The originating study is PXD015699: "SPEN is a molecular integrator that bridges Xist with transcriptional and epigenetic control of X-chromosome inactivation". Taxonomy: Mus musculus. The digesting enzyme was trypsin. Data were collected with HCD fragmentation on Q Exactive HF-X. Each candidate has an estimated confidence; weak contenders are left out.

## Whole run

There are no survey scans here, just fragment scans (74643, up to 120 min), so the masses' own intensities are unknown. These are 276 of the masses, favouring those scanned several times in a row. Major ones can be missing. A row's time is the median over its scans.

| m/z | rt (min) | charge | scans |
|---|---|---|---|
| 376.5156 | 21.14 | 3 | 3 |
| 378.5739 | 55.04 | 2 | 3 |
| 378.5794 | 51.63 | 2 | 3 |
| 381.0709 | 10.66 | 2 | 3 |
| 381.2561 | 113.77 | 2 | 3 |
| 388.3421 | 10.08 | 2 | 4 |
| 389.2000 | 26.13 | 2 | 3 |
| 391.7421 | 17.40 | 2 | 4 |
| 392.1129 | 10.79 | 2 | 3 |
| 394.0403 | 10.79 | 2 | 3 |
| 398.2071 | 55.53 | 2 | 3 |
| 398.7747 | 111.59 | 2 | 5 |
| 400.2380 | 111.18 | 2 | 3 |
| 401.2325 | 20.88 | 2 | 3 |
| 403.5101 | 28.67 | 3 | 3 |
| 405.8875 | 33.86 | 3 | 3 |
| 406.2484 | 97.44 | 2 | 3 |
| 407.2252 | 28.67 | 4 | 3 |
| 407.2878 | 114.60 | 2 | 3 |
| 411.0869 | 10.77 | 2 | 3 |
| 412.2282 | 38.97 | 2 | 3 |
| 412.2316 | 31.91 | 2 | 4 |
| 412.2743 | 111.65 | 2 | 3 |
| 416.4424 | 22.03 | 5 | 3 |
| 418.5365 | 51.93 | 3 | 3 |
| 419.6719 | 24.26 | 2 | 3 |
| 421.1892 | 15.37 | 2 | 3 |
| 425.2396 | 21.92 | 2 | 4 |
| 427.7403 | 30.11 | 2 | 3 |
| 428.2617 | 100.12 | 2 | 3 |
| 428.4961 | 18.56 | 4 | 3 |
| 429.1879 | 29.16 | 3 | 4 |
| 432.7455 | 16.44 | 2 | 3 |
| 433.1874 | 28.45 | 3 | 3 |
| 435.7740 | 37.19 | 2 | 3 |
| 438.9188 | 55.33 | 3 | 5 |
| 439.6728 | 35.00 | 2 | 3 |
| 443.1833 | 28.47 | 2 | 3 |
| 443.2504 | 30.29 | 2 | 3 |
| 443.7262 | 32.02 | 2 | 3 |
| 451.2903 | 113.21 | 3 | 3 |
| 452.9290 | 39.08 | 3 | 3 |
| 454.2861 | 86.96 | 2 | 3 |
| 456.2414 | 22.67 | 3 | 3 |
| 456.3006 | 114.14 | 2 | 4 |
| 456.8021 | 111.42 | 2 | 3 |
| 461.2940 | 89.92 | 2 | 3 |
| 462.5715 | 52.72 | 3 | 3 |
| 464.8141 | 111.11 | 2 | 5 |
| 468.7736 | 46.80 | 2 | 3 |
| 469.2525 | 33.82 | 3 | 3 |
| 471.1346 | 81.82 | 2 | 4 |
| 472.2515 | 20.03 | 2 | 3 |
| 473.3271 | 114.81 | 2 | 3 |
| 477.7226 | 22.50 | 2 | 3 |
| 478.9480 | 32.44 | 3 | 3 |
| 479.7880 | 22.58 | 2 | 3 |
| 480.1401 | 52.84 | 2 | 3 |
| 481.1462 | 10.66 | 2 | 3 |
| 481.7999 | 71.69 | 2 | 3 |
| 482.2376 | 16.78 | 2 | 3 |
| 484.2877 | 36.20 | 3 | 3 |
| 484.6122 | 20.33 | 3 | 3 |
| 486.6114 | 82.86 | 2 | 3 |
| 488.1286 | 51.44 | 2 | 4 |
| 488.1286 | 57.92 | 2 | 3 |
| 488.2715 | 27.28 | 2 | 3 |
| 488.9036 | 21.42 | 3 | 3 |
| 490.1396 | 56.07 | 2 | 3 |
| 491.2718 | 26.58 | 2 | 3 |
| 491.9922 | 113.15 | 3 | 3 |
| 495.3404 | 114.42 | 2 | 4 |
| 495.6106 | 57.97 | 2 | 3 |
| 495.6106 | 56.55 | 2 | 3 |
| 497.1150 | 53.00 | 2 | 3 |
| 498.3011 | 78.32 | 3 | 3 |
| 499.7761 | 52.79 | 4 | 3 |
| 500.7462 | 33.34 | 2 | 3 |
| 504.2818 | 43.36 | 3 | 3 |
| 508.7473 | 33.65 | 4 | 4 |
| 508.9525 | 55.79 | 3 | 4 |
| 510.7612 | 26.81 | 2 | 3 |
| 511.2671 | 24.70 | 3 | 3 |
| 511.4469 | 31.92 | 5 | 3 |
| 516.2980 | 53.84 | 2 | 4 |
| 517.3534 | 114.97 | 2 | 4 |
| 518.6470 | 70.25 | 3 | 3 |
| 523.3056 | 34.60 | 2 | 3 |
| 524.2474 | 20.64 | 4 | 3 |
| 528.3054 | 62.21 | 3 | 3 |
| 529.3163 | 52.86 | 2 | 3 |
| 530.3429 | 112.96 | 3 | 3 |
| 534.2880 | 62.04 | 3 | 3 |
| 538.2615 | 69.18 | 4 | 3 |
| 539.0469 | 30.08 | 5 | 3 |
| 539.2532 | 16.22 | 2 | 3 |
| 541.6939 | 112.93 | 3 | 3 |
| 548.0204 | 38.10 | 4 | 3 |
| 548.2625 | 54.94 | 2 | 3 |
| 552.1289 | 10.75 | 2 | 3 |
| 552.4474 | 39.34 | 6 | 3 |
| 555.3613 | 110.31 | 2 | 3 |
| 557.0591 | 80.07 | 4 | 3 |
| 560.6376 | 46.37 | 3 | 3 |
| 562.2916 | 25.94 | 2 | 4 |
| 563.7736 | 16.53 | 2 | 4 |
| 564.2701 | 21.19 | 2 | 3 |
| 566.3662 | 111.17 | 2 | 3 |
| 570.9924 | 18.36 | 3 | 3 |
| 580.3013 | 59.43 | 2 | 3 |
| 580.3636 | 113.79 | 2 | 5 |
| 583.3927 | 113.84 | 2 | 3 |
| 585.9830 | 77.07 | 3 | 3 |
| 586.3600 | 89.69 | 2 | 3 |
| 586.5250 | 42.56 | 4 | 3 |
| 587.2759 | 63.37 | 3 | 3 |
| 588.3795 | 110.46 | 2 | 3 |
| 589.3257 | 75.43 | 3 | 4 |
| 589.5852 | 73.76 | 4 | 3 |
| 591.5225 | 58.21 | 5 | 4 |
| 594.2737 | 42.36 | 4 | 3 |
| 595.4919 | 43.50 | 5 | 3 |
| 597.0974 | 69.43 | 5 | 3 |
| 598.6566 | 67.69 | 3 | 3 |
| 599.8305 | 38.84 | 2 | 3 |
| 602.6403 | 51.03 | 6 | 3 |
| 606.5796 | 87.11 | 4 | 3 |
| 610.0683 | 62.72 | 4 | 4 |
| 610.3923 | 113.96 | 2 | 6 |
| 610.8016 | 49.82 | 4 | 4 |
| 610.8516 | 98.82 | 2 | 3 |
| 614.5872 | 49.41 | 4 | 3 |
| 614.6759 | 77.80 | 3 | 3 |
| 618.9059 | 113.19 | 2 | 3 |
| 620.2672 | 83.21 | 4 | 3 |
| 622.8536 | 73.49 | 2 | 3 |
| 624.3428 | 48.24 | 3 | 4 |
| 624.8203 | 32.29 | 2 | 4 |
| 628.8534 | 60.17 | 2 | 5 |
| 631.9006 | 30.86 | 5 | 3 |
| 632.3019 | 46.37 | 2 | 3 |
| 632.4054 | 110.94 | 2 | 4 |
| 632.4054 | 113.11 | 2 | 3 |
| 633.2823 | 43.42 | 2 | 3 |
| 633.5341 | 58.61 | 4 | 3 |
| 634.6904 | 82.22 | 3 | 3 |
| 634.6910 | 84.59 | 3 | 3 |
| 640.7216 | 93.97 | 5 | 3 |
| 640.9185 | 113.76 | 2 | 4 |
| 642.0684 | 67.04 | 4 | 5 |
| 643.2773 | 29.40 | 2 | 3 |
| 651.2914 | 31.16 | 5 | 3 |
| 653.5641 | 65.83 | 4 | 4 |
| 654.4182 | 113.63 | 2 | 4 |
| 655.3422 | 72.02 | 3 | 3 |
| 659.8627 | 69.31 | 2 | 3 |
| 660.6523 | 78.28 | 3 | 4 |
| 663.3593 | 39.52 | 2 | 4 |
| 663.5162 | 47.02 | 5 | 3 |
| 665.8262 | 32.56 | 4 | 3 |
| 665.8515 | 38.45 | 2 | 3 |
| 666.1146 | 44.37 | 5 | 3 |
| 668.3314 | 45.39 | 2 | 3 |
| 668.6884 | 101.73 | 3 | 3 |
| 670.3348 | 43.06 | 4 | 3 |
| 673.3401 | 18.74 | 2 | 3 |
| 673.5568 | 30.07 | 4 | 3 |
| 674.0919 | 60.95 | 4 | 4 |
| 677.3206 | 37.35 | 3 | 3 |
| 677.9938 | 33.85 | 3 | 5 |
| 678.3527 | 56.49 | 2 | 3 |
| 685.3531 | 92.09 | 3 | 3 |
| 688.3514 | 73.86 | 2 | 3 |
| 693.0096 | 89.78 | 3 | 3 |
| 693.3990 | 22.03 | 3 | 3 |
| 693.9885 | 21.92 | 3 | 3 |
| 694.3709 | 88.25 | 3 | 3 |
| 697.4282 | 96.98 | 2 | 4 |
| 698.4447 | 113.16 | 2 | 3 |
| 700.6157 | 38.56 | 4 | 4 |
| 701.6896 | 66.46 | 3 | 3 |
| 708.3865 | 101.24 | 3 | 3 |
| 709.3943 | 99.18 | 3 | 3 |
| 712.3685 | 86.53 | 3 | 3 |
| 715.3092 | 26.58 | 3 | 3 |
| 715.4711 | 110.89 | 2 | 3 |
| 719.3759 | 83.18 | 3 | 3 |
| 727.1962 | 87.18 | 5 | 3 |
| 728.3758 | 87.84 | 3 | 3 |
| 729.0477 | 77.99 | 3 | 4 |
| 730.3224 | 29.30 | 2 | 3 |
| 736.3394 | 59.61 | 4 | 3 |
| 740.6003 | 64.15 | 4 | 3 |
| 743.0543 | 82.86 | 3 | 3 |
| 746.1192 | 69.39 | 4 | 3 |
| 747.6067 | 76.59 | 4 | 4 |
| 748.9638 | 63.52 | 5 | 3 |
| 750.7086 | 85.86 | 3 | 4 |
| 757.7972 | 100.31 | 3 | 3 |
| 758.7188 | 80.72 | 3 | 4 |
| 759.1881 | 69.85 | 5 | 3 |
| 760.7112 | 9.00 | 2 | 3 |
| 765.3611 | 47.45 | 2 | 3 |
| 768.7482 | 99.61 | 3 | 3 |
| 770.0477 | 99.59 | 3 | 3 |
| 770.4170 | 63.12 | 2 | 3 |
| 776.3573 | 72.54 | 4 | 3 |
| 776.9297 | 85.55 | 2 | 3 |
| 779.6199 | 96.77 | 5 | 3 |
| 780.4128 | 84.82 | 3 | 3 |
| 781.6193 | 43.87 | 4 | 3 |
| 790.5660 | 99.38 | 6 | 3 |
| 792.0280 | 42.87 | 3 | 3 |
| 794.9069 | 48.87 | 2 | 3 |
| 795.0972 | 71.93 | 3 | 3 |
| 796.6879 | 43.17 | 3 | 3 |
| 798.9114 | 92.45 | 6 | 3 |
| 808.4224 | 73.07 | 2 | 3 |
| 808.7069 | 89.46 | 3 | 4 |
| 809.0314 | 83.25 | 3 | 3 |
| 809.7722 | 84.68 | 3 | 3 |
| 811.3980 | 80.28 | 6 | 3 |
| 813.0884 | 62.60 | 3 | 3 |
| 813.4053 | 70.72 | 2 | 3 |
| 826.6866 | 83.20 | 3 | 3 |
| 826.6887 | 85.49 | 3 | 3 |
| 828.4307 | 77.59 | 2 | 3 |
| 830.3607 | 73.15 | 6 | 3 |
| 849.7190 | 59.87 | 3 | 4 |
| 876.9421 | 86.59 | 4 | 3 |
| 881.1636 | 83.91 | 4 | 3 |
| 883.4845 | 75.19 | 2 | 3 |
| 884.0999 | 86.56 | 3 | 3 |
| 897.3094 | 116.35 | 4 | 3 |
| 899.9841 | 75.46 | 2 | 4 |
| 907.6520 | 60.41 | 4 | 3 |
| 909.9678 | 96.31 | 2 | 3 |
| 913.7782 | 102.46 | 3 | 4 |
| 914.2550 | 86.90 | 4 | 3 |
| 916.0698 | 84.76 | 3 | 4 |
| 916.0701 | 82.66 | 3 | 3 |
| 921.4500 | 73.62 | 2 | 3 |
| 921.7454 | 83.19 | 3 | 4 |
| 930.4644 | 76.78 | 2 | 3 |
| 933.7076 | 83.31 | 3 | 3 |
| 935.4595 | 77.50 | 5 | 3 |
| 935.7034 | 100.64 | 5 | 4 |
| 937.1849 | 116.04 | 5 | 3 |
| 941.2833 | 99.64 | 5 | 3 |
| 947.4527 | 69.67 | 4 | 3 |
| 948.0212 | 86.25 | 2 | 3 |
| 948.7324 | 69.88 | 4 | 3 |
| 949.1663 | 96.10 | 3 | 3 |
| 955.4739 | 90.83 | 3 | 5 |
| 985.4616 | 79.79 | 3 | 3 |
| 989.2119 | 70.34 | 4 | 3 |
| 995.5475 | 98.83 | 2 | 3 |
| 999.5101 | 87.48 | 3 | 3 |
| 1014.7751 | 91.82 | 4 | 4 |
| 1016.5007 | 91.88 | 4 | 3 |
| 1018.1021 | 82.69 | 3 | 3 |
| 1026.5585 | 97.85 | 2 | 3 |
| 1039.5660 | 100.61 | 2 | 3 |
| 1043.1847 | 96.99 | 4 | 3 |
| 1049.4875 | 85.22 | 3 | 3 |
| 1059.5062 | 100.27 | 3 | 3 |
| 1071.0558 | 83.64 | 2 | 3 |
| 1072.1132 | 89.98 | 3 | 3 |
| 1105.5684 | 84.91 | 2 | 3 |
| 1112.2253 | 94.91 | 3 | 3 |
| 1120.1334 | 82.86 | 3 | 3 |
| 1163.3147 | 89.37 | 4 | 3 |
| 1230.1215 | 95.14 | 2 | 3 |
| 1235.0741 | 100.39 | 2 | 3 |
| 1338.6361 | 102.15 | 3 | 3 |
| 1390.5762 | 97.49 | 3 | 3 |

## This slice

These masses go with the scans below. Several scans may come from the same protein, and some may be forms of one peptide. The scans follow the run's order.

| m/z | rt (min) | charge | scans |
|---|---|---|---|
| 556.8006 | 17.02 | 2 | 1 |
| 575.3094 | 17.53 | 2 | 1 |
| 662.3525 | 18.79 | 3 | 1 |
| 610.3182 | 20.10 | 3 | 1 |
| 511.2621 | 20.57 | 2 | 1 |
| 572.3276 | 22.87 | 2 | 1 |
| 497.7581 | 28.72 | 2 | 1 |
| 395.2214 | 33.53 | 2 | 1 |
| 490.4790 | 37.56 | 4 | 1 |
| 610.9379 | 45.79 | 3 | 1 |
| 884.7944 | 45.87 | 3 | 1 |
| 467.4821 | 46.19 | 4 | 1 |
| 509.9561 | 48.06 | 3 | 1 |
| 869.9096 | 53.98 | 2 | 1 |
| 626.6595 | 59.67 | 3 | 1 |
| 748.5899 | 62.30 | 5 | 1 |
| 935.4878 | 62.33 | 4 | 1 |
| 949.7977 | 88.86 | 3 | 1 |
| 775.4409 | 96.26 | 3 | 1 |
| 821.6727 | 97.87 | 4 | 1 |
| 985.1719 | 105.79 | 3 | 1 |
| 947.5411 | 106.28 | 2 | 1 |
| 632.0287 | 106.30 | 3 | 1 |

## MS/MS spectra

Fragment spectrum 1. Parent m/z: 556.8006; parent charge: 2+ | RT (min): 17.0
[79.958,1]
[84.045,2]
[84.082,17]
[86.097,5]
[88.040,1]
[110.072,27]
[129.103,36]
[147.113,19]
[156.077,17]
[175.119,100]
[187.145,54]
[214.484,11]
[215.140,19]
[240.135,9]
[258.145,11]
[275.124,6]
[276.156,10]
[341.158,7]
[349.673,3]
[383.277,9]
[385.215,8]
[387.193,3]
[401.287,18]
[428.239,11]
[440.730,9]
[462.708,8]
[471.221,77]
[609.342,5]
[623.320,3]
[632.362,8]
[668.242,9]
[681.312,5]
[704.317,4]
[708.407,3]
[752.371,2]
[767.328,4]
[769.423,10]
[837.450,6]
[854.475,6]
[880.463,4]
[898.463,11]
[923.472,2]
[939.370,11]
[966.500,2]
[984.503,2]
Annotated peaks:
y1: 147.113
y2: 276.156
y5: 632.362
y6: 769.423
y6²⁺: 385.215
y7: 898.463
b2: 215.140
b5: 609.342
b6: 708.407
b7: 837.450
b8: 966.500
y1-H2O: 129.103
y2-H2O: 258.145
y3-H2O: 387.193
y7-H2O: 880.463
y7-H2O²⁺: 440.730
a2: 187.145
Imm-E-H2O: 84.045
Imm-K-NH3: 84.082
Imm-L/I: 86.097
Imm-H: 110.072
Best match: TLEHKVEEK
Confidence in the match: confident
Alternative assignments: -
From: Calcium-binding and coiled-coil domain-containing protein 2 (Calcoco2, A2A6M5)

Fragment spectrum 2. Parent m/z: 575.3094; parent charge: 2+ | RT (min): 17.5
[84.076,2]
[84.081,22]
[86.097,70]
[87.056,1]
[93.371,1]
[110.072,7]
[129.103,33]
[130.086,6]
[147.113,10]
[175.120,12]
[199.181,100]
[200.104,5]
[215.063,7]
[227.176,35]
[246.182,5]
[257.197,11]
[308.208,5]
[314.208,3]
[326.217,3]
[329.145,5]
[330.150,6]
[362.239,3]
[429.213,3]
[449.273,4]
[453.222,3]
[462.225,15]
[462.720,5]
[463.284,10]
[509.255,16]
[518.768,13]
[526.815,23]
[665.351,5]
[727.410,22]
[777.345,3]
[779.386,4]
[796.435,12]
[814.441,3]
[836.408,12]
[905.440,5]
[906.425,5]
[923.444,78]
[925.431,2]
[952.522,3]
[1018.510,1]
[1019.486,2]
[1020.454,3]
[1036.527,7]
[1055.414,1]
Annotated peaks:
y1: 147.113
y3: 362.239
y4: 449.273
y6: 665.351
y7: 779.386
y8: 836.408
y9: 923.444
y9²⁺: 462.225
y10: 1036.527
y10²⁺: 518.768
b2: 227.176
b3: 314.208
y1-H2O: 129.103
y1-NH3: 130.086
y2-H2O: 257.197
y9-H2O: 905.440
y9-NH3: 906.425
y9-H2O²⁺: 453.222
y10-H2O: 1018.510
a2: 199.181
Imm-K-NH3: 84.081
Imm-L/I: 86.097
Imm-N: 87.056
Best match: LLSGNESSSKK
Confidence in the match: confident
Alternative assignments: -
From: Protein FAM133B (Fam133b, Q9CVI2)

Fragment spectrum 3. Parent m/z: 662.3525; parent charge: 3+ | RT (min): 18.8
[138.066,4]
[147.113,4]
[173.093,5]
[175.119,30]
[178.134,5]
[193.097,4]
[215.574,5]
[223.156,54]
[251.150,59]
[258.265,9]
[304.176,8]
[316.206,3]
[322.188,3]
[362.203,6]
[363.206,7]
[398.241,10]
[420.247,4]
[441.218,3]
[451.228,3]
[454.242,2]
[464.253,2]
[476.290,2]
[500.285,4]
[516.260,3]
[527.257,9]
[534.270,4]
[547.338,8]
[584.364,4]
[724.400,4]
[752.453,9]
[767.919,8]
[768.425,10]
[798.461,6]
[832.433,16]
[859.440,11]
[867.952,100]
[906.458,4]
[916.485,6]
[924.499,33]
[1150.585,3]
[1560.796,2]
Annotated peaks:
y1: 175.119
y5: 584.364
y7: 752.453
y8²⁺: 420.247
y14²⁺: 724.400
y15²⁺: 767.919
y16²⁺: 832.433
y17²⁺: 867.952
y18²⁺: 924.499
b2: 251.150
b3: 322.188
b4: 451.228
y17-NH3²⁺: 859.440
b3-H2O: 304.176
a2: 223.156
y15²⁺+i: 768.425
Best match: HLAESNHAASKSPAPGVRR
Confidence in the match: confident
Alternative assignments: -
From: Maternal embryonic leucine zipper kinase (Melk, Q61846)

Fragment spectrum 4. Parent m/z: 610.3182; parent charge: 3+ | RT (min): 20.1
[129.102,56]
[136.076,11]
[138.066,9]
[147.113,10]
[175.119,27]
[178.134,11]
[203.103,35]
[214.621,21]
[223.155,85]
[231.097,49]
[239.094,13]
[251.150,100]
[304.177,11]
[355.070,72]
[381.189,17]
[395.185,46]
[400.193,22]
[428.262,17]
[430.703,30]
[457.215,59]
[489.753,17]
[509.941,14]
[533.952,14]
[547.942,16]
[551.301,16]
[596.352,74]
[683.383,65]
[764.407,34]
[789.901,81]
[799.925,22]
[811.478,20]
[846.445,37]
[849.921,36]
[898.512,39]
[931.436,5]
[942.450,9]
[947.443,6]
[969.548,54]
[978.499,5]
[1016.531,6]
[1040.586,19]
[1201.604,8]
Relative to scan 3, this peptide measures about 156.10 Da lighter. Shared peaks include that scan's b2 and y1. Shifted by that mass, divided by the ion's charge: scan 3's y5 to 428.262 (y4 here), y7 to 596.352 (y6 here), y17²⁺ to 789.901 (y16²⁺ here), y18²⁺ to 846.445 (y17²⁺ here).
Annotated peaks:
y1: 175.119
y4: 428.262
y6: 596.352
y7: 683.383
y8: 811.478
y9: 898.512
y10: 969.548
y11: 1040.586
y16²⁺: 789.901
y17²⁺: 846.445
b2: 251.150
b7²⁺: 395.185
b8²⁺: 430.703
b9: 931.436
b3-H2O: 304.177
b9-H2O²⁺: 457.215
a2: 223.155
Best match: HLAESNHAASKSPAPGVR
Confidence in the match: confident
Alternative assignments: -
From: Maternal embryonic leucine zipper kinase (Melk, Q61846)

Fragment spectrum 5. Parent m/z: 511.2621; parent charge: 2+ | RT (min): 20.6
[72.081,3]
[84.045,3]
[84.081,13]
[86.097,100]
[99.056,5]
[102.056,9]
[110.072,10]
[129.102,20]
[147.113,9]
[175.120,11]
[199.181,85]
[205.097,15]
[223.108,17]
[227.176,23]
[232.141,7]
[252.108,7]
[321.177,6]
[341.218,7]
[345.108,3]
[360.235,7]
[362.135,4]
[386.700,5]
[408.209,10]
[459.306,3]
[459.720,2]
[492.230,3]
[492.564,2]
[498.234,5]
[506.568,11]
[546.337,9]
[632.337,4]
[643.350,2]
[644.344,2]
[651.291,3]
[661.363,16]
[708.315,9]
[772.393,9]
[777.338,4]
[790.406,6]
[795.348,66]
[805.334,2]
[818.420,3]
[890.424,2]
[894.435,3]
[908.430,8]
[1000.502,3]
Against scan 2, this peptide measures about 128.09 Da lighter. Recurring here: scan 2's b2 and y1. Shifted by that mass: that scan's y4 to 321.177 (y3 here), y7 to 651.291 (y6 here), y8 to 708.315 (y7 here), y9 to 795.348 (y8 here), y10 to 908.430 (y9 here).
Annotated peaks:
y1: 147.113
y3: 321.177
y4: 408.209
y6: 651.291
y7: 708.315
y8: 795.348
y9: 908.430
b2: 227.176
y1-H2O: 129.102
y8-H2O: 777.338
y9-H2O: 890.424
a2: 199.181
Imm-E-H2O: 84.045
Imm-K-NH3: 84.081
Imm-L/I: 86.097
Imm-E: 102.056
Best match: LLSGNESSSK
Confidence in the match: confident
Alternative assignments: -
From: Protein FAM133B (Fam133b, Q9CVI2)

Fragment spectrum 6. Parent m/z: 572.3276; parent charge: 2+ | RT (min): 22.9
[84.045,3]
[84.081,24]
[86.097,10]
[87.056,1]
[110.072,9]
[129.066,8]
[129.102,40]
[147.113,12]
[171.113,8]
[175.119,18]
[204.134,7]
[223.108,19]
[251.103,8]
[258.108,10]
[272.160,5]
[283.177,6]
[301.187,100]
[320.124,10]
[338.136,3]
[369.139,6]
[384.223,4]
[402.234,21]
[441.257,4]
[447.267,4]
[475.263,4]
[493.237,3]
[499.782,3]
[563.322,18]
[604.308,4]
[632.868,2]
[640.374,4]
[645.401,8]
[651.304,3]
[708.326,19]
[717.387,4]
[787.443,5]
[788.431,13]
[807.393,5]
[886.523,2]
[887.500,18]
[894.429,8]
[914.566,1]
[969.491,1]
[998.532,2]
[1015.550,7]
Annotated peaks:
y1: 175.119
y4: 475.263
y5: 604.308
y6: 717.387
y7: 788.431
y8: 887.500
y9: 1015.550
y9-NH3: 998.532
precursor-H2O²⁺: 563.322
Imm-E-H2O: 84.045
Imm-K-NH3: 84.081
Imm-L/I: 86.097
Best match: KQVALEATQR
Confidence in the match: confident
Alternative assignments: -
From: Calcium-binding and coiled-coil domain-containing protein 2 (Calcoco2, A2A6M5)
Looks chimeric with: SYSVGASGSSSR, 2+, precursor 572.77. Ions: b2 251.103, b3 338.136, y5 493.237, y7 651.304, y8 708.326, y9 807.393, y10 894.429

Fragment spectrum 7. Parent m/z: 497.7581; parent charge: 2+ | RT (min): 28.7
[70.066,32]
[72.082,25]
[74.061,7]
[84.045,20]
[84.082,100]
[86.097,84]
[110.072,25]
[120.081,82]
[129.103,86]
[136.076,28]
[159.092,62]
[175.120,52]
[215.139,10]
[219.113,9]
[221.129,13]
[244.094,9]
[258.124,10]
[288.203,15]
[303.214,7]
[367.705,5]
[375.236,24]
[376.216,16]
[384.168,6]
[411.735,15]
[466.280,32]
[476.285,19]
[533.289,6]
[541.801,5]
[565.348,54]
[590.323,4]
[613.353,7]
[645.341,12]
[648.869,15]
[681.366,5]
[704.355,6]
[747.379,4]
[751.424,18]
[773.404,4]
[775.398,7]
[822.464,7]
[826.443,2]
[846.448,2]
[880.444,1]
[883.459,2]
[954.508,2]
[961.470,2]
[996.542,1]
Annotated peaks:
y1: 175.120
y2: 303.214
y3: 466.280
y4: 565.348
y5: 751.424
y5²⁺: 376.216
y6: 822.464
y6²⁺: 411.735
b3: 244.094
y5-NH3²⁺: 367.705
Imm-V: 72.082
Imm-K-NH3: 84.082
Imm-Y: 136.076
Imm-W: 159.092
Best match: GDAWVYKR
Confidence in the match: confident
Alternative assignments: -
From: Maternal embryonic leucine zipper kinase (Melk, Q61846)

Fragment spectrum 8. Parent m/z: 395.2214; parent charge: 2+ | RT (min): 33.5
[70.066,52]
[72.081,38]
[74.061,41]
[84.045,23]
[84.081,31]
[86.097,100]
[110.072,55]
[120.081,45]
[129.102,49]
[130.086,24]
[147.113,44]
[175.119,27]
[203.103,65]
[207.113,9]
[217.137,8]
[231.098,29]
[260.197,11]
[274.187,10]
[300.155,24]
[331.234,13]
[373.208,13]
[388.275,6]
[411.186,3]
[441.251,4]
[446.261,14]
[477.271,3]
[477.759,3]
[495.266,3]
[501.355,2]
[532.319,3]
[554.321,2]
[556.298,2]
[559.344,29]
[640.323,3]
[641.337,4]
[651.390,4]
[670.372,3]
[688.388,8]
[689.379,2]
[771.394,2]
Annotated peaks:
y1: 147.113
y2: 260.197
y3: 331.234
y4: 446.261
y5: 559.344
y6: 688.388
b2: 231.098
y1-H2O: 129.102
y1-NH3: 130.086
y6-H2O: 670.372
a1: 74.061
a2: 203.103
int. IDA: 300.155
Imm-E-H2O: 84.045
Imm-K-NH3: 84.081
Imm-L/I: 86.097
Best match: TEIDALK
Confidence in the match: confident
Alternative assignments: -
From: Maternal embryonic leucine zipper kinase (Melk, Q61846)

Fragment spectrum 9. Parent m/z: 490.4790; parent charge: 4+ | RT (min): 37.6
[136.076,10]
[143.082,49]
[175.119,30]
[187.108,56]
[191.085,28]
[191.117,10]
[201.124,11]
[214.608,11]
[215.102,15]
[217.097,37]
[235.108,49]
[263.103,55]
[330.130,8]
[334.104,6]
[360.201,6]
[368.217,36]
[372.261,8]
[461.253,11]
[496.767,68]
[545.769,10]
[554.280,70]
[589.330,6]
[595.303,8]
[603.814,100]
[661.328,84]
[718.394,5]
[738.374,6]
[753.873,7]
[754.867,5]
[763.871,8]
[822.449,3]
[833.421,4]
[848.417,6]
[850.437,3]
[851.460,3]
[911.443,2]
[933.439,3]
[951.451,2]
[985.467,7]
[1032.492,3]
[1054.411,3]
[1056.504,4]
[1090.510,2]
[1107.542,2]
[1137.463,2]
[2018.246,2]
Annotated peaks:
y3: 372.261
y7: 848.417
y8: 985.467
y9: 1056.504
y13²⁺: 763.871
b3: 334.104
y13-H2O²⁺: 754.867
a2: 191.085
Best match: SMDVDLNQAHMEDTPKK
Confidence in the match: probable
Alternative assignments: -
From: Maternal embryonic leucine zipper kinase (Melk, Q61846)

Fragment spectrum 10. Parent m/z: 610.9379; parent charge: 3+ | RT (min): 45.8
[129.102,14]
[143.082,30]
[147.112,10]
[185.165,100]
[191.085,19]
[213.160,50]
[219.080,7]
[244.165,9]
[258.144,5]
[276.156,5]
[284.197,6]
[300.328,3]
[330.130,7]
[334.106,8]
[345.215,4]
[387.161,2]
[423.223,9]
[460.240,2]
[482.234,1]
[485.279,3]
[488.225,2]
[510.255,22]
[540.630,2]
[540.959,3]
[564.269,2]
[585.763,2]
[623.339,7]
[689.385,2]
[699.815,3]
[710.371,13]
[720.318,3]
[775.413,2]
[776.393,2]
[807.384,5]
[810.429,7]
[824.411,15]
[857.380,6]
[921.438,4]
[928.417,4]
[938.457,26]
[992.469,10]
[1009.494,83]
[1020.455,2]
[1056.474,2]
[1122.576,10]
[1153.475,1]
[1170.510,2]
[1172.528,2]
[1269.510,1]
Against scan 9, the neutral mass is about 128.10 Da lighter. Recurring here: that scan's b3. Moved by the same mass, divided by the ion's charge: scan 9's y3 to 244.165 (y2 here), y7 to 720.318 (y6 here), y8 to 857.380 (y7 here), y9 to 928.417 (y8 here), y13²⁺ to 699.815 (y12²⁺ here).
Annotated peaks:
y1: 147.112
y2: 244.165
y3: 345.215
y4: 460.240
y6: 720.318
y7: 857.380
y8: 928.417
y9: 1056.474
y10: 1170.510
y10²⁺: 585.763
y12²⁺: 699.815
b2: 219.080
b3: 334.106
y1-H2O: 129.102
a2: 191.085
Best match: SMDVDLNQAHMEDTPK
Confidence in the match: confident
Alternative assignments: -
From: Maternal embryonic leucine zipper kinase (Melk, Q61846)
Looks chimeric with: VLANNSLSFEK, 2+, precursor 611.33. Ions: b2 213.160, y2 276.156, b3 284.197, y3 423.223, y4 510.255, y5 623.339, y6 710.371, y7 824.411, y8 938.457, y9 1009.494, y10 1122.576

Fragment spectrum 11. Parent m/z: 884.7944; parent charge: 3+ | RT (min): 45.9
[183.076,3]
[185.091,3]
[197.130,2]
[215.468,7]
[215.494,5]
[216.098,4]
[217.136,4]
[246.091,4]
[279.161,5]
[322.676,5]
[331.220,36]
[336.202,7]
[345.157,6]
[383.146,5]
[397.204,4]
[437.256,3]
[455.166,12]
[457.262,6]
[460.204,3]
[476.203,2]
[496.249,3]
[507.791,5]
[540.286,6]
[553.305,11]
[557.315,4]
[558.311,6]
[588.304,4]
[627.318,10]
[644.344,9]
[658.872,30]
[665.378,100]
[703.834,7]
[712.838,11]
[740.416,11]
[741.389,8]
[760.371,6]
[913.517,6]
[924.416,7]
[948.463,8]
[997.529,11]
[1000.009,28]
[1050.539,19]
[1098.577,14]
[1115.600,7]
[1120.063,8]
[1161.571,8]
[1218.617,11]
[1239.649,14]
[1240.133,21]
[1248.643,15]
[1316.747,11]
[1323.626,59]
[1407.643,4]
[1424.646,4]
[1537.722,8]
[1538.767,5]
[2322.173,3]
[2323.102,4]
Annotated peaks:
y2: 331.220
y4: 557.315
y4²⁺: 279.161
y5: 644.344
y5²⁺: 322.676
y8: 913.517
y8²⁺: 457.262
y9²⁺: 507.791
y10: 1115.600
y10²⁺: 558.311
y12²⁺: 665.378
y20²⁺: 1000.009
y21²⁺: 1050.539
b4: 397.204
b5: 553.305
b14: 1323.626
b15²⁺: 712.838
b20²⁺: 948.463
b24: 2322.173
b24²⁺: 1161.571
b25²⁺: 1239.649
y4-NH3: 540.286
y5-NH3: 627.318
y6-NH3: 740.416
y9-NH3: 997.529
y10-NH3: 1098.577
y22-NH3²⁺: 1120.063
b2-H2O: 183.076
b10-H2O²⁺: 496.249
b15-NH3: 1407.643
b15-H2O²⁺: 703.834
b16-H2O²⁺: 760.371
int. SP: 185.091
int. PV: 197.130
int. SAG: 216.098
Best match: EAPVRTPGNSAGADTLTTGVISPERR
Confidence in the match: confident
Alternative assignments: -
From: Maternal embryonic leucine zipper kinase (Melk, Q61846)

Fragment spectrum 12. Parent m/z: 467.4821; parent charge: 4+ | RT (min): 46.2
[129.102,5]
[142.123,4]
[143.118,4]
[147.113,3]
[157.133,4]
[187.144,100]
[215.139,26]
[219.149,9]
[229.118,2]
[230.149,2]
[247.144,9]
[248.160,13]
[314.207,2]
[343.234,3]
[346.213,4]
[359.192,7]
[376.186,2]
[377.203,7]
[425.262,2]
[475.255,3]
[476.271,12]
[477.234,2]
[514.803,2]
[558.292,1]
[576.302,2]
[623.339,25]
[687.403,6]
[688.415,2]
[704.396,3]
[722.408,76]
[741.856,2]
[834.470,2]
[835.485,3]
Annotated peaks:
y1: 147.113
y11²⁺: 741.856
y1-H2O: 129.102
a2: 157.133
Best match: ALAEFEEKMNENWKK
Confidence in the match: possible
Alternative assignments: -
From: Protein FAM133B (Fam133b, Q9CVI2), if the peptide is right

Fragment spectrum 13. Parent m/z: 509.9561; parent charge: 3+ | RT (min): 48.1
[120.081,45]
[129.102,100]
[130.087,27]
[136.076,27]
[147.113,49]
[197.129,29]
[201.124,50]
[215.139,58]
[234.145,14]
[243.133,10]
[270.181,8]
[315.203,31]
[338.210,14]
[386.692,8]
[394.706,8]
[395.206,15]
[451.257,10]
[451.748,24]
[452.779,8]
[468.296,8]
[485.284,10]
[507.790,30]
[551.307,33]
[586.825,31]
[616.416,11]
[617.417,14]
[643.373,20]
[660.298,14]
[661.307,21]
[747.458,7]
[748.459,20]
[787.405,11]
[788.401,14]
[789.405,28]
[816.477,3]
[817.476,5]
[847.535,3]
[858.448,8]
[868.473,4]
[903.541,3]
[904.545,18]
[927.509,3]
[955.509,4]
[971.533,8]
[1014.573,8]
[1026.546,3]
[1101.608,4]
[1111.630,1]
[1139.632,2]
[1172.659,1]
Annotated peaks:
y1: 147.113
y3: 315.203
y7: 816.477
y9: 1014.573
y9²⁺: 507.790
y10: 1101.608
y10²⁺: 551.307
y11²⁺: 586.825
y12²⁺: 643.373
b2: 243.133
y1-H2O: 129.102
y1-NH3: 130.087
y2-NH3: 201.124
b3-H2O: 338.210
a2: 215.139
Imm-F: 120.081
Best match: EILASPTRFPTPAK
Confidence in the match: confident
Alternative assignments: -
From: a variant or close relative of Maternal embryonic leucine zipper kinase (Melk, Q61846)
Looks chimeric with: IGVMSLIRK, 2+, precursor 508.82. Ions: b3 270.181, y5 616.416, y6 747.458, y8 903.541

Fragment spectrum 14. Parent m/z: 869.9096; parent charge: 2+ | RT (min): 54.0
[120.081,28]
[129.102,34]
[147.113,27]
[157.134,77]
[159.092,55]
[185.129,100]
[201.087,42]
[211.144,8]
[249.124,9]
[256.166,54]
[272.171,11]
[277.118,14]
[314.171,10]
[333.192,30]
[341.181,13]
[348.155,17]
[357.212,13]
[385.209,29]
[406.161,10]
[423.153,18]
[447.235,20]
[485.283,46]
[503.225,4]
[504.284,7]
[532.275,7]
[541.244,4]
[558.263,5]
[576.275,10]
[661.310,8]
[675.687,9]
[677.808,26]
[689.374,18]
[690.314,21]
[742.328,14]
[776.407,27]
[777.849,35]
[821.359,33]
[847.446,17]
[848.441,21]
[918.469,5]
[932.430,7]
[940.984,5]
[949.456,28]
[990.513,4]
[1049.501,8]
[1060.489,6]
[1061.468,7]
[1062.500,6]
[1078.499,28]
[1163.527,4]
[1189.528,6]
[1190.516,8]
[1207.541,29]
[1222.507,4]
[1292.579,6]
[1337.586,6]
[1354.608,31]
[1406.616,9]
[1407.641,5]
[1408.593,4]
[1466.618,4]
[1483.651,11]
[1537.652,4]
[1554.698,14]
Annotated peaks:
y1: 147.113
y2: 333.192
y3: 447.235
y4: 576.275
y5: 690.314
y6: 821.359
y7: 949.456
y8: 1078.499
y9: 1207.541
y10: 1354.608
y10²⁺: 677.808
y11: 1483.651
y11²⁺: 742.328
y12: 1554.698
y12²⁺: 777.849
b2: 185.129
b3: 256.166
b4: 385.209
b5: 532.275
b9: 1049.501
b11: 1292.579
b12: 1406.616
y1-H2O: 129.102
y4-H2O: 558.263
y7-NH3: 932.430
y8-H2O: 1060.489
y8-NH3: 1061.468
y9-H2O: 1189.528
y9-NH3: 1190.516
y10-NH3: 1337.586
y11-NH3: 1466.618
y12-NH3: 1537.652
a2: 157.134
a4: 357.212
a5: 504.284
int. AE: 201.087
int. EF-CO: 249.124
int. EF: 277.118
int. LAE: 314.171
int. AEF: 348.155
int. EFE: 406.161
int. EKMN: 503.225
Imm-F: 120.081
Imm-W: 159.092
Best match: ALAEFEEKMNENWK
Confidence in the match: confident
Alternative assignments: -
From: Protein FAM133B (Fam133b, Q9CVI2)

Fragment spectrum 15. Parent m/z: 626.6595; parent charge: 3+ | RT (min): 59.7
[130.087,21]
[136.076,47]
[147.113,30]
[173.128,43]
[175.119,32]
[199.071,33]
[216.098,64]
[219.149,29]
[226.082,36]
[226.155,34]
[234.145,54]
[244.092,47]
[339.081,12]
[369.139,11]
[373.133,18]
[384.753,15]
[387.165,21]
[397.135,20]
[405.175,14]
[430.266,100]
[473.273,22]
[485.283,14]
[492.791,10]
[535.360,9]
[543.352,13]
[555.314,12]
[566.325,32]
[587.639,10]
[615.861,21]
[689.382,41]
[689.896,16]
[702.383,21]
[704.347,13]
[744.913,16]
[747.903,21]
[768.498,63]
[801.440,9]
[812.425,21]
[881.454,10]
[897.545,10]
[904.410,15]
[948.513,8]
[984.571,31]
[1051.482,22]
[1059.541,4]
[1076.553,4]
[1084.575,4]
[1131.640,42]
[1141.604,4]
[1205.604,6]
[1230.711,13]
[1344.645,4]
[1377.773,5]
Annotated peaks:
y1: 147.113
y2: 234.145
y4: 430.266
y5: 543.352
y7: 768.498
y7²⁺: 384.753
y8: 897.545
y9: 984.571
y9²⁺: 492.791
y10: 1131.640
y10²⁺: 566.325
y11: 1230.711
y11²⁺: 615.861
y12: 1377.773
b2: 244.092
b3: 373.133
y1-NH3: 130.087
y13-NH3²⁺: 744.913
b2-H2O: 226.082
a2: 216.098
int. PK: 226.155
int. EQF-H2O: 387.165
int. EQF: 405.175
int. PKIPV: 535.360
Best match: NEEQFVFSEPKIPVSK
Confidence in the match: confident
Alternative assignments: -
From: Maternal embryonic leucine zipper kinase (Melk, Q61846)

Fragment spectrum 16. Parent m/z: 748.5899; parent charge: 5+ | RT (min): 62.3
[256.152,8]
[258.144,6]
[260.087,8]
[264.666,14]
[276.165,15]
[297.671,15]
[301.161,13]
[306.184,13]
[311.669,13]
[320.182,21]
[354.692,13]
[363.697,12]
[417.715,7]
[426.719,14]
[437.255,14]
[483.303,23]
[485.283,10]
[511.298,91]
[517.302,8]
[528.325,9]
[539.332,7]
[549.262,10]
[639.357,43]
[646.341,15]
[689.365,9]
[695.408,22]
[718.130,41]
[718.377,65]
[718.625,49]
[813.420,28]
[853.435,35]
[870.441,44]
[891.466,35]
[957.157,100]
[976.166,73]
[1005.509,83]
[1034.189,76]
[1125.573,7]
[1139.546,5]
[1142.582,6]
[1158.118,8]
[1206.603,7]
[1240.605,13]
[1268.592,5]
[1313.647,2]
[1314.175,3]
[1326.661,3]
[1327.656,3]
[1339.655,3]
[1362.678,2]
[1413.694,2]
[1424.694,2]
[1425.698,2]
Annotated peaks:
y4: 517.302
y5: 646.341
y7²⁺: 437.255
y18²⁺: 1158.118
y20³⁺: 853.435
y23³⁺: 957.157
y24³⁺: 976.166
y26³⁺: 1034.189
b3: 301.161
b5: 511.298
b5²⁺: 256.152
b6: 639.357
b6²⁺: 320.182
b7²⁺: 363.697
b8: 813.420
b9: 870.441
b14: 1424.694
y2-H2O: 258.144
y19-H2O²⁺: 1206.603
b6-NH3²⁺: 311.669
b7-H2O²⁺: 354.692
b9-H2O²⁺: 426.719
a5: 483.303
b14+i: 1425.698
Best match: SRGPIQSSGPTIQDYLNRPRPTWEEVKEQLEK
Confidence in the match: probable
Alternative assignments: -
From: Protein FAM133B (Fam133b, Q9CVI2)

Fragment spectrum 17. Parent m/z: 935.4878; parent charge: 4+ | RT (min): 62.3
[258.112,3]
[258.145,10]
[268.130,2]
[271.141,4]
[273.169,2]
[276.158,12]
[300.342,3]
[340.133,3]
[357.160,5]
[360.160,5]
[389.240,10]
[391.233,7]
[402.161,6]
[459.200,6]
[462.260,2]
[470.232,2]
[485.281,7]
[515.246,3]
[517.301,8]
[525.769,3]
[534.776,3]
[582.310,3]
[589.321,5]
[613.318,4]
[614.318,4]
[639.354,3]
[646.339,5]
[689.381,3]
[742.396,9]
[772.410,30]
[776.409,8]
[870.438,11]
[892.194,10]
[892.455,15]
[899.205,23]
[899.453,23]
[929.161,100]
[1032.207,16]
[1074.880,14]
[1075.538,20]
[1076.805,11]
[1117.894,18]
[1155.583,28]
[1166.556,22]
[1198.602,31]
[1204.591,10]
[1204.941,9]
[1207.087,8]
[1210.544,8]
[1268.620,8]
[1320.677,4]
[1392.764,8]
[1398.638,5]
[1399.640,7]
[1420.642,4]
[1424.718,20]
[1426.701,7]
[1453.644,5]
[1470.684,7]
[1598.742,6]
The same neutral mass as scan 16, in a different charge state and at about the same time. The peaks in common include that scan's b6, b9, b14, y4 and y5.
Annotated peaks:
y2: 276.158
y3: 389.240
y4: 517.301
y5: 646.339
y18³⁺: 772.410
b6: 639.354
b9: 870.438
b11²⁺: 534.776
b14: 1424.718
b28³⁺: 1074.880
y2-H2O: 258.145
b11-H2O²⁺: 525.769
b12-H2O²⁺: 582.310
b17-NH3²⁺: 899.453
a3: 273.169
Best match: SRGPIQSSGPTIQDYLNRPRPTWEEVKEQLEK
Confidence in the match: probable
Alternative assignments: -
From: Protein FAM133B (Fam133b, Q9CVI2)

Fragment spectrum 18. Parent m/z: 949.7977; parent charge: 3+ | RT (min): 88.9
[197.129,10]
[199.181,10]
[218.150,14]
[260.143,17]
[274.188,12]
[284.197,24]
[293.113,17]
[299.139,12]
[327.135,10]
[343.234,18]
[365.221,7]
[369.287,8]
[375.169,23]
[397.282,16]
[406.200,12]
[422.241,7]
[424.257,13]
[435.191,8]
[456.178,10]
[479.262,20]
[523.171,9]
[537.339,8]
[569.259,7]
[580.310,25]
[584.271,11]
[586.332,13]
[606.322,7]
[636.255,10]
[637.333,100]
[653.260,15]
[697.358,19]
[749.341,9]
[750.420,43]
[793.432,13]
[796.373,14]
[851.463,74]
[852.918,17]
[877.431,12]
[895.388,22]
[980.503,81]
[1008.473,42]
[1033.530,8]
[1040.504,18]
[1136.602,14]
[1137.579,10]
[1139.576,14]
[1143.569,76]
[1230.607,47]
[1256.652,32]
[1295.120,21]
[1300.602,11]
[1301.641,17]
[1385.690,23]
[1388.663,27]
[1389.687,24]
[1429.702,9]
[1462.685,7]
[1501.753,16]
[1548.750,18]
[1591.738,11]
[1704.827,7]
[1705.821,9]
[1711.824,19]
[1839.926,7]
Annotated peaks:
y2: 218.150
y3: 365.221
y4: 422.241
y5: 479.262
y6: 580.310
y7: 637.333
y8: 750.420
y9: 851.463
y10: 980.503
y11: 1143.569
y12: 1256.652
y13: 1385.690
y14: 1548.750
y15: 1711.824
y16: 1839.926
b2: 260.143
b3: 375.169
b5: 653.260
b5²⁺: 327.135
b7: 895.388
b8: 1008.473
b11: 1462.685
b12: 1591.738
b12²⁺: 796.373
b13: 1704.827
b13²⁺: 852.918
int. YE: 293.113
int. YEL: 406.200
int. YYE: 456.178
int. DYDE: 523.171
int. YYEL: 569.259
int. KYYE: 584.271
b13+i: 1705.821
Best match: MKDYDELLKYYELYETIGTGGFAK
Confidence in the match: confident
Alternative assignments: -
From: Maternal embryonic leucine zipper kinase (Melk, Q61846)

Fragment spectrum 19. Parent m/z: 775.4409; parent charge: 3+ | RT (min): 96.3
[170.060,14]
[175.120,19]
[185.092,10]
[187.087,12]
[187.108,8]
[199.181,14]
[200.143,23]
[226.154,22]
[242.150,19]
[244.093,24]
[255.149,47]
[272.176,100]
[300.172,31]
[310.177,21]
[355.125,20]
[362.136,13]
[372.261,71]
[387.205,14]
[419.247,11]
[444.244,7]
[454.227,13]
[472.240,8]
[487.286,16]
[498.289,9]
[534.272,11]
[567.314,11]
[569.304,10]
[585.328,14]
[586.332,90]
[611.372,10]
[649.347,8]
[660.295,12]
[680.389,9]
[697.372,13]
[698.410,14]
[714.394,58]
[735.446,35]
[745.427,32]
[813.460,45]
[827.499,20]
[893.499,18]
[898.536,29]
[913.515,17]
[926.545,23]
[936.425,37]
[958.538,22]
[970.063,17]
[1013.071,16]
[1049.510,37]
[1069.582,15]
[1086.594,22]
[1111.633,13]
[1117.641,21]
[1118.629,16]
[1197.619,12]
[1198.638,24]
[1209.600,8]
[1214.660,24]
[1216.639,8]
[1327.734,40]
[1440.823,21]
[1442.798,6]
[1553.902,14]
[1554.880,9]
Annotated peaks:
y3: 372.261
y4: 487.286
y7: 827.499
y8: 958.538
y9: 1086.594
y10: 1214.660
y11: 1327.734
y12: 1440.823
y13: 1553.902
y18²⁺: 1013.071
b2: 300.172
b3: 387.205
y9-NH3: 1069.582
y10-NH3: 1197.619
a2: 272.176
int. PSSIL: 498.289
int. PSSILL: 611.372
Best match: WLSPSSILLLQQMLQVDPKK
Confidence in the match: confident
Alternative assignments: -
From: Maternal embryonic leucine zipper kinase (Melk, Q61846)

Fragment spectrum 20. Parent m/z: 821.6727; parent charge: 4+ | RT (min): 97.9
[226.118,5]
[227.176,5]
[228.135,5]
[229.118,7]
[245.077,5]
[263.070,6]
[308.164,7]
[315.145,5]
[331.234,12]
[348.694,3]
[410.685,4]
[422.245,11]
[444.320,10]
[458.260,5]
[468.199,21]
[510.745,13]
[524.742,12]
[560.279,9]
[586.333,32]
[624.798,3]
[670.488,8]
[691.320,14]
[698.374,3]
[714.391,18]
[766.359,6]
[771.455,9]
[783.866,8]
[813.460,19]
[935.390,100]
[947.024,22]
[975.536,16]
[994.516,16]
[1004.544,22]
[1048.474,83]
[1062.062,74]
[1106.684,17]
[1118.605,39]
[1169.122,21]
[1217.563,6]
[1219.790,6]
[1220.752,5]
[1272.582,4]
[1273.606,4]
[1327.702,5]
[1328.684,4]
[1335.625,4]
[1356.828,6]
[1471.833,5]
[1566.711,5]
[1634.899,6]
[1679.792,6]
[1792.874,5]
Annotated peaks:
y3: 331.234
y4: 444.320
y6: 670.488
y10: 1106.684
y12: 1356.828
y18²⁺: 1062.062
y19²⁺: 1118.605
b5: 560.279
b6: 691.320
b7²⁺: 410.685
b8: 935.390
b8²⁺: 468.199
b9: 1048.474
b9²⁺: 524.742
b11²⁺: 624.798
b12: 1335.625
b21-NH3²⁺: 1217.563
int. LI: 227.176
int. DL: 229.118
int. ED: 245.077
int. WQ: 315.145
Best match: SSRQTMEDLISSWQYDHLTATYLLLLAK
Confidence in the match: confident
Alternative assignments: -
From: Maternal embryonic leucine zipper kinase (Melk, Q61846)

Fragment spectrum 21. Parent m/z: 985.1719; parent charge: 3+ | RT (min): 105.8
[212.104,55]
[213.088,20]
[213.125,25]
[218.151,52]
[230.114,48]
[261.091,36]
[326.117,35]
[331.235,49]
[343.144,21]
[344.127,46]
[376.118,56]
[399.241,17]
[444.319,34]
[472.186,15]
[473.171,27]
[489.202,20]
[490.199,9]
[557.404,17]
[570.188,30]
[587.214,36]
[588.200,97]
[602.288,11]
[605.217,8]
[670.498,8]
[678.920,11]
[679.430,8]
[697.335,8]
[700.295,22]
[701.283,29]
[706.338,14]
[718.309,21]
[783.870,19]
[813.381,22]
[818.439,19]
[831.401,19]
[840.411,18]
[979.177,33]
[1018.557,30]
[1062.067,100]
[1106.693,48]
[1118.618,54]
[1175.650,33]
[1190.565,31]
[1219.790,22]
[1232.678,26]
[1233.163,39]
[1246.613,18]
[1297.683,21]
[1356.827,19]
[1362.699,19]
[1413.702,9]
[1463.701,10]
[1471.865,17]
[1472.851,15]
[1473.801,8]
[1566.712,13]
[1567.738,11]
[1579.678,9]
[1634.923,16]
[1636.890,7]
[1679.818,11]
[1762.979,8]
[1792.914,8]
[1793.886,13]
Relative to scan 20, this peptide measures about 330.17 Da lighter. Shared peaks include that scan's y3, y4, y6, y10, y12, y18²⁺ and y19²⁺. Moved by the same mass: scan 20's b5 to 230.114 (b2 here), b8 to 605.217 (b5 here), b9 to 718.309 (b6 here).
Annotated peaks:
y2: 218.151
y3: 331.235
y4: 444.319
y5: 557.404
y6: 670.498
y10: 1106.693
y11: 1219.790
y12: 1356.827
y12²⁺: 678.920
y13: 1471.865
y14: 1634.923
y15: 1762.979
y17²⁺: 1018.557
y18²⁺: 1062.067
y19²⁺: 1118.618
y21²⁺: 1232.678
y23²⁺: 1362.699
b2: 230.114
b4: 490.199
b5: 605.217
b6: 718.309
b7: 831.401
b2-H2O: 212.104
b2-NH3: 213.088
b3-H2O: 343.144
b3-NH3: 344.127
b4-H2O: 472.186
b4-NH3: 473.171
b5-H2O: 587.214
b5-NH3: 588.200
b6-H2O: 700.295
b6-NH3: 701.283
b7-H2O: 813.381
b13-H2O: 1579.678
b20-NH3²⁺: 1190.565
b21-H2O²⁺: 1246.613
precursor-H2O³⁺: 979.177
int. ME: 261.091
int. MED: 376.118
int. MEDL: 489.202
Best match: QTMEDLISSWQYDHLTATYLLLLAK
Confidence in the match: confident
Alternative assignments: -
From: Maternal embryonic leucine zipper kinase (Melk, Q61846)

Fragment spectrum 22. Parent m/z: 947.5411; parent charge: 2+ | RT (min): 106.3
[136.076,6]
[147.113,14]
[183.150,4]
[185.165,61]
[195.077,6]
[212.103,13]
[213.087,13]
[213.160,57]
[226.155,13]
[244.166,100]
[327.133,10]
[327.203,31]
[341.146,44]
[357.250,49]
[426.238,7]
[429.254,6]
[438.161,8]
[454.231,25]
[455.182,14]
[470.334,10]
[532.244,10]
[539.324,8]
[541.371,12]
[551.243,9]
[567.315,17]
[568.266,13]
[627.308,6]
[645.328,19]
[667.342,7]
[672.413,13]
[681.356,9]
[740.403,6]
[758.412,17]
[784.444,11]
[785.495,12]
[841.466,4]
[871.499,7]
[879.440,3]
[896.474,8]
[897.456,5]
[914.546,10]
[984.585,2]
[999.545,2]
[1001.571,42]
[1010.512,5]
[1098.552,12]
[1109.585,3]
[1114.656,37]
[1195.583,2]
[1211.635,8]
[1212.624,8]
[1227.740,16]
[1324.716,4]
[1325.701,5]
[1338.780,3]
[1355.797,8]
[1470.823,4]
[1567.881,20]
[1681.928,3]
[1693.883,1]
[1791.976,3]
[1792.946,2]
Annotated peaks:
y1: 147.113
y2: 244.166
y3: 357.250
y4: 470.334
y5: 541.371
y6: 672.413
y7: 785.495
y8: 914.546
y9: 1001.571
y10: 1114.656
y11: 1227.740
y12: 1355.797
y13: 1470.823
y14: 1567.881
y14²⁺: 784.444
y15: 1681.928
y15²⁺: 841.466
b2: 213.160
b3: 327.203
b6: 667.342
b10: 1109.585
y2-H2O: 226.155
y12-NH3: 1338.780
a2: 185.165
int. NP: 212.103
int. PD: 213.087
int. NPD: 327.133
int. PDQ: 341.146
int. IMAI: 429.254
int. PDQL: 454.231
int. PDQLL: 567.315
Best match: LVNPDQLLSEIMAILPK
Confidence in the match: confident
Alternative assignments: -
From: Maternal embryonic leucine zipper kinase (Melk, Q61846)

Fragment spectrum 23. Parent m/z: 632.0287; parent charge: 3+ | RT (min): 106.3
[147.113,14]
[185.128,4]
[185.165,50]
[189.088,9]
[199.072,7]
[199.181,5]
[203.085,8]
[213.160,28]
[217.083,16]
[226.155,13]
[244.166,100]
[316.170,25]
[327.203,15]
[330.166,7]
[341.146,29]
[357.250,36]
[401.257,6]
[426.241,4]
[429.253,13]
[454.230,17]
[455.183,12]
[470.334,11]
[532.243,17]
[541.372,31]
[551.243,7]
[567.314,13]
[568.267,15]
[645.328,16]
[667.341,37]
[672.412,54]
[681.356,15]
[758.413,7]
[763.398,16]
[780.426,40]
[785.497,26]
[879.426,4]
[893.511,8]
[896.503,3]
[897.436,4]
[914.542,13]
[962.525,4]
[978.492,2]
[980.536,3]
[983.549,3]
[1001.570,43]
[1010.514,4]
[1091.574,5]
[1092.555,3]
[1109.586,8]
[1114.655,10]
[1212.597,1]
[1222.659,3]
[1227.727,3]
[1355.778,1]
The same neutral mass as scan 22, in a different charge state and at about the same time. The peaks in common include scan 22's y3, y4, y5, y6, y7, y8, y9 and y10.
Annotated peaks:
y1: 147.113
y2: 244.166
y3: 357.250
y4: 470.334
y5: 541.372
y6: 672.412
y7: 785.497
y8: 914.542
y9: 1001.570
y10: 1114.655
b2: 213.160
b3: 327.203
b6: 667.341
b7: 780.426
b8: 893.511
b9: 980.536
b10: 1109.586
b11: 1222.659
y2-H2O: 226.155
b7-NH3: 763.398
b9-H2O: 962.525
b10-H2O: 1091.574
b10-NH3: 1092.555
a2: 185.165
int. AI: 185.128
int. SE-CO: 189.088
int. SE-H2O: 199.072
int. MA: 203.085
int. SE: 217.083
int. IMA: 316.170
int. LSE: 330.166
int. PDQ: 341.146
int. IMAI: 429.253
int. PDQL: 454.230
int. PDQLL: 567.314
Best match: LVNPDQLLSEIMAILPK
Confidence in the match: confident
Alternative assignments: -
From: Maternal embryonic leucine zipper kinase (Melk, Q61846)

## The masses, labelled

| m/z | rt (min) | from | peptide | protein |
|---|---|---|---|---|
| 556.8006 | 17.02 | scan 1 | TLEHKVEEK | Calcoco2 |
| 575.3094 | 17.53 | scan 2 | LLSGNESSSKK | Fam133b |
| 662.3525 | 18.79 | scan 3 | HLAESNHAASKSPAPGVRR | Melk |
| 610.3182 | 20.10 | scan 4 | HLAESNHAASKSPAPGVR | Melk |
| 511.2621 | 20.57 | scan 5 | LLSGNESSSK | Fam133b |
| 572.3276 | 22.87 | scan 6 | KQVALEATQR | Calcoco2 |
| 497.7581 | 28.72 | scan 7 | GDAWVYKR | Melk |
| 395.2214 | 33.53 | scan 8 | TEIDALK | Melk |
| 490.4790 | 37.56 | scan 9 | SMDVDLNQAHMEDTPKK | Melk |
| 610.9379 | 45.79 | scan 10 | SMDVDLNQAHMEDTPK | Melk |
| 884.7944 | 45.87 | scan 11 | EAPVRTPGNSAGADTLTTGVISPERR | Melk |
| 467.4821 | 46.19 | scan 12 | ALAEFEEKMNENWKK (uncertain) | Fam133b, if the peptide is right |
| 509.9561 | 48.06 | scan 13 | EILASPTRFPTPAK | a variant or close relative of Melk |
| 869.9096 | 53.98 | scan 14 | ALAEFEEKMNENWK | Fam133b |
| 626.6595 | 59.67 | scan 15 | NEEQFVFSEPKIPVSK | Melk |
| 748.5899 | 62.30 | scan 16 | SRGPIQSSGPTIQDYLNRPRPTWEEVKEQLEK | Fam133b |
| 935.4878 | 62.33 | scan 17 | SRGPIQSSGPTIQDYLNRPRPTWEEVKEQLEK | Fam133b |
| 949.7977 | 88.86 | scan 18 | MKDYDELLKYYELYETIGTGGFAK | Melk |
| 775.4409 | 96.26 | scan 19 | WLSPSSILLLQQMLQVDPKK | Melk |
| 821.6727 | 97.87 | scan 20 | SSRQTMEDLISSWQYDHLTATYLLLLAK | Melk |
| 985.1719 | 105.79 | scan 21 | QTMEDLISSWQYDHLTATYLLLLAK | Melk |
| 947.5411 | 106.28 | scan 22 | LVNPDQLLSEIMAILPK | Melk |
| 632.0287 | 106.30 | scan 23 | LVNPDQLLSEIMAILPK | Melk |

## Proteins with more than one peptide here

- Scans 1 and 6: 2 peptides of Calcium-binding and coiled-coil domain-containing protein 2 (Calcoco2, A2A6M5). These scans cover residues 168-177 and 181-189 of its 331 residues.
- Scans 2, 5, 14, 16 and 17: 4 peptides of Protein FAM133B (Fam133b, Q9CVI2). These scans cover residues 19-50, 57-70 and 80-90 of its 245 residues. Scan 12 may belong here too.
- Scans 3, 4, 7, 8, 9, 10, 11, 13, 15, 18, 19, 20, 21, 22 and 23: 14 peptides of Maternal embryonic leucine zipper kinase (Melk, Q61846) or of its close relatives.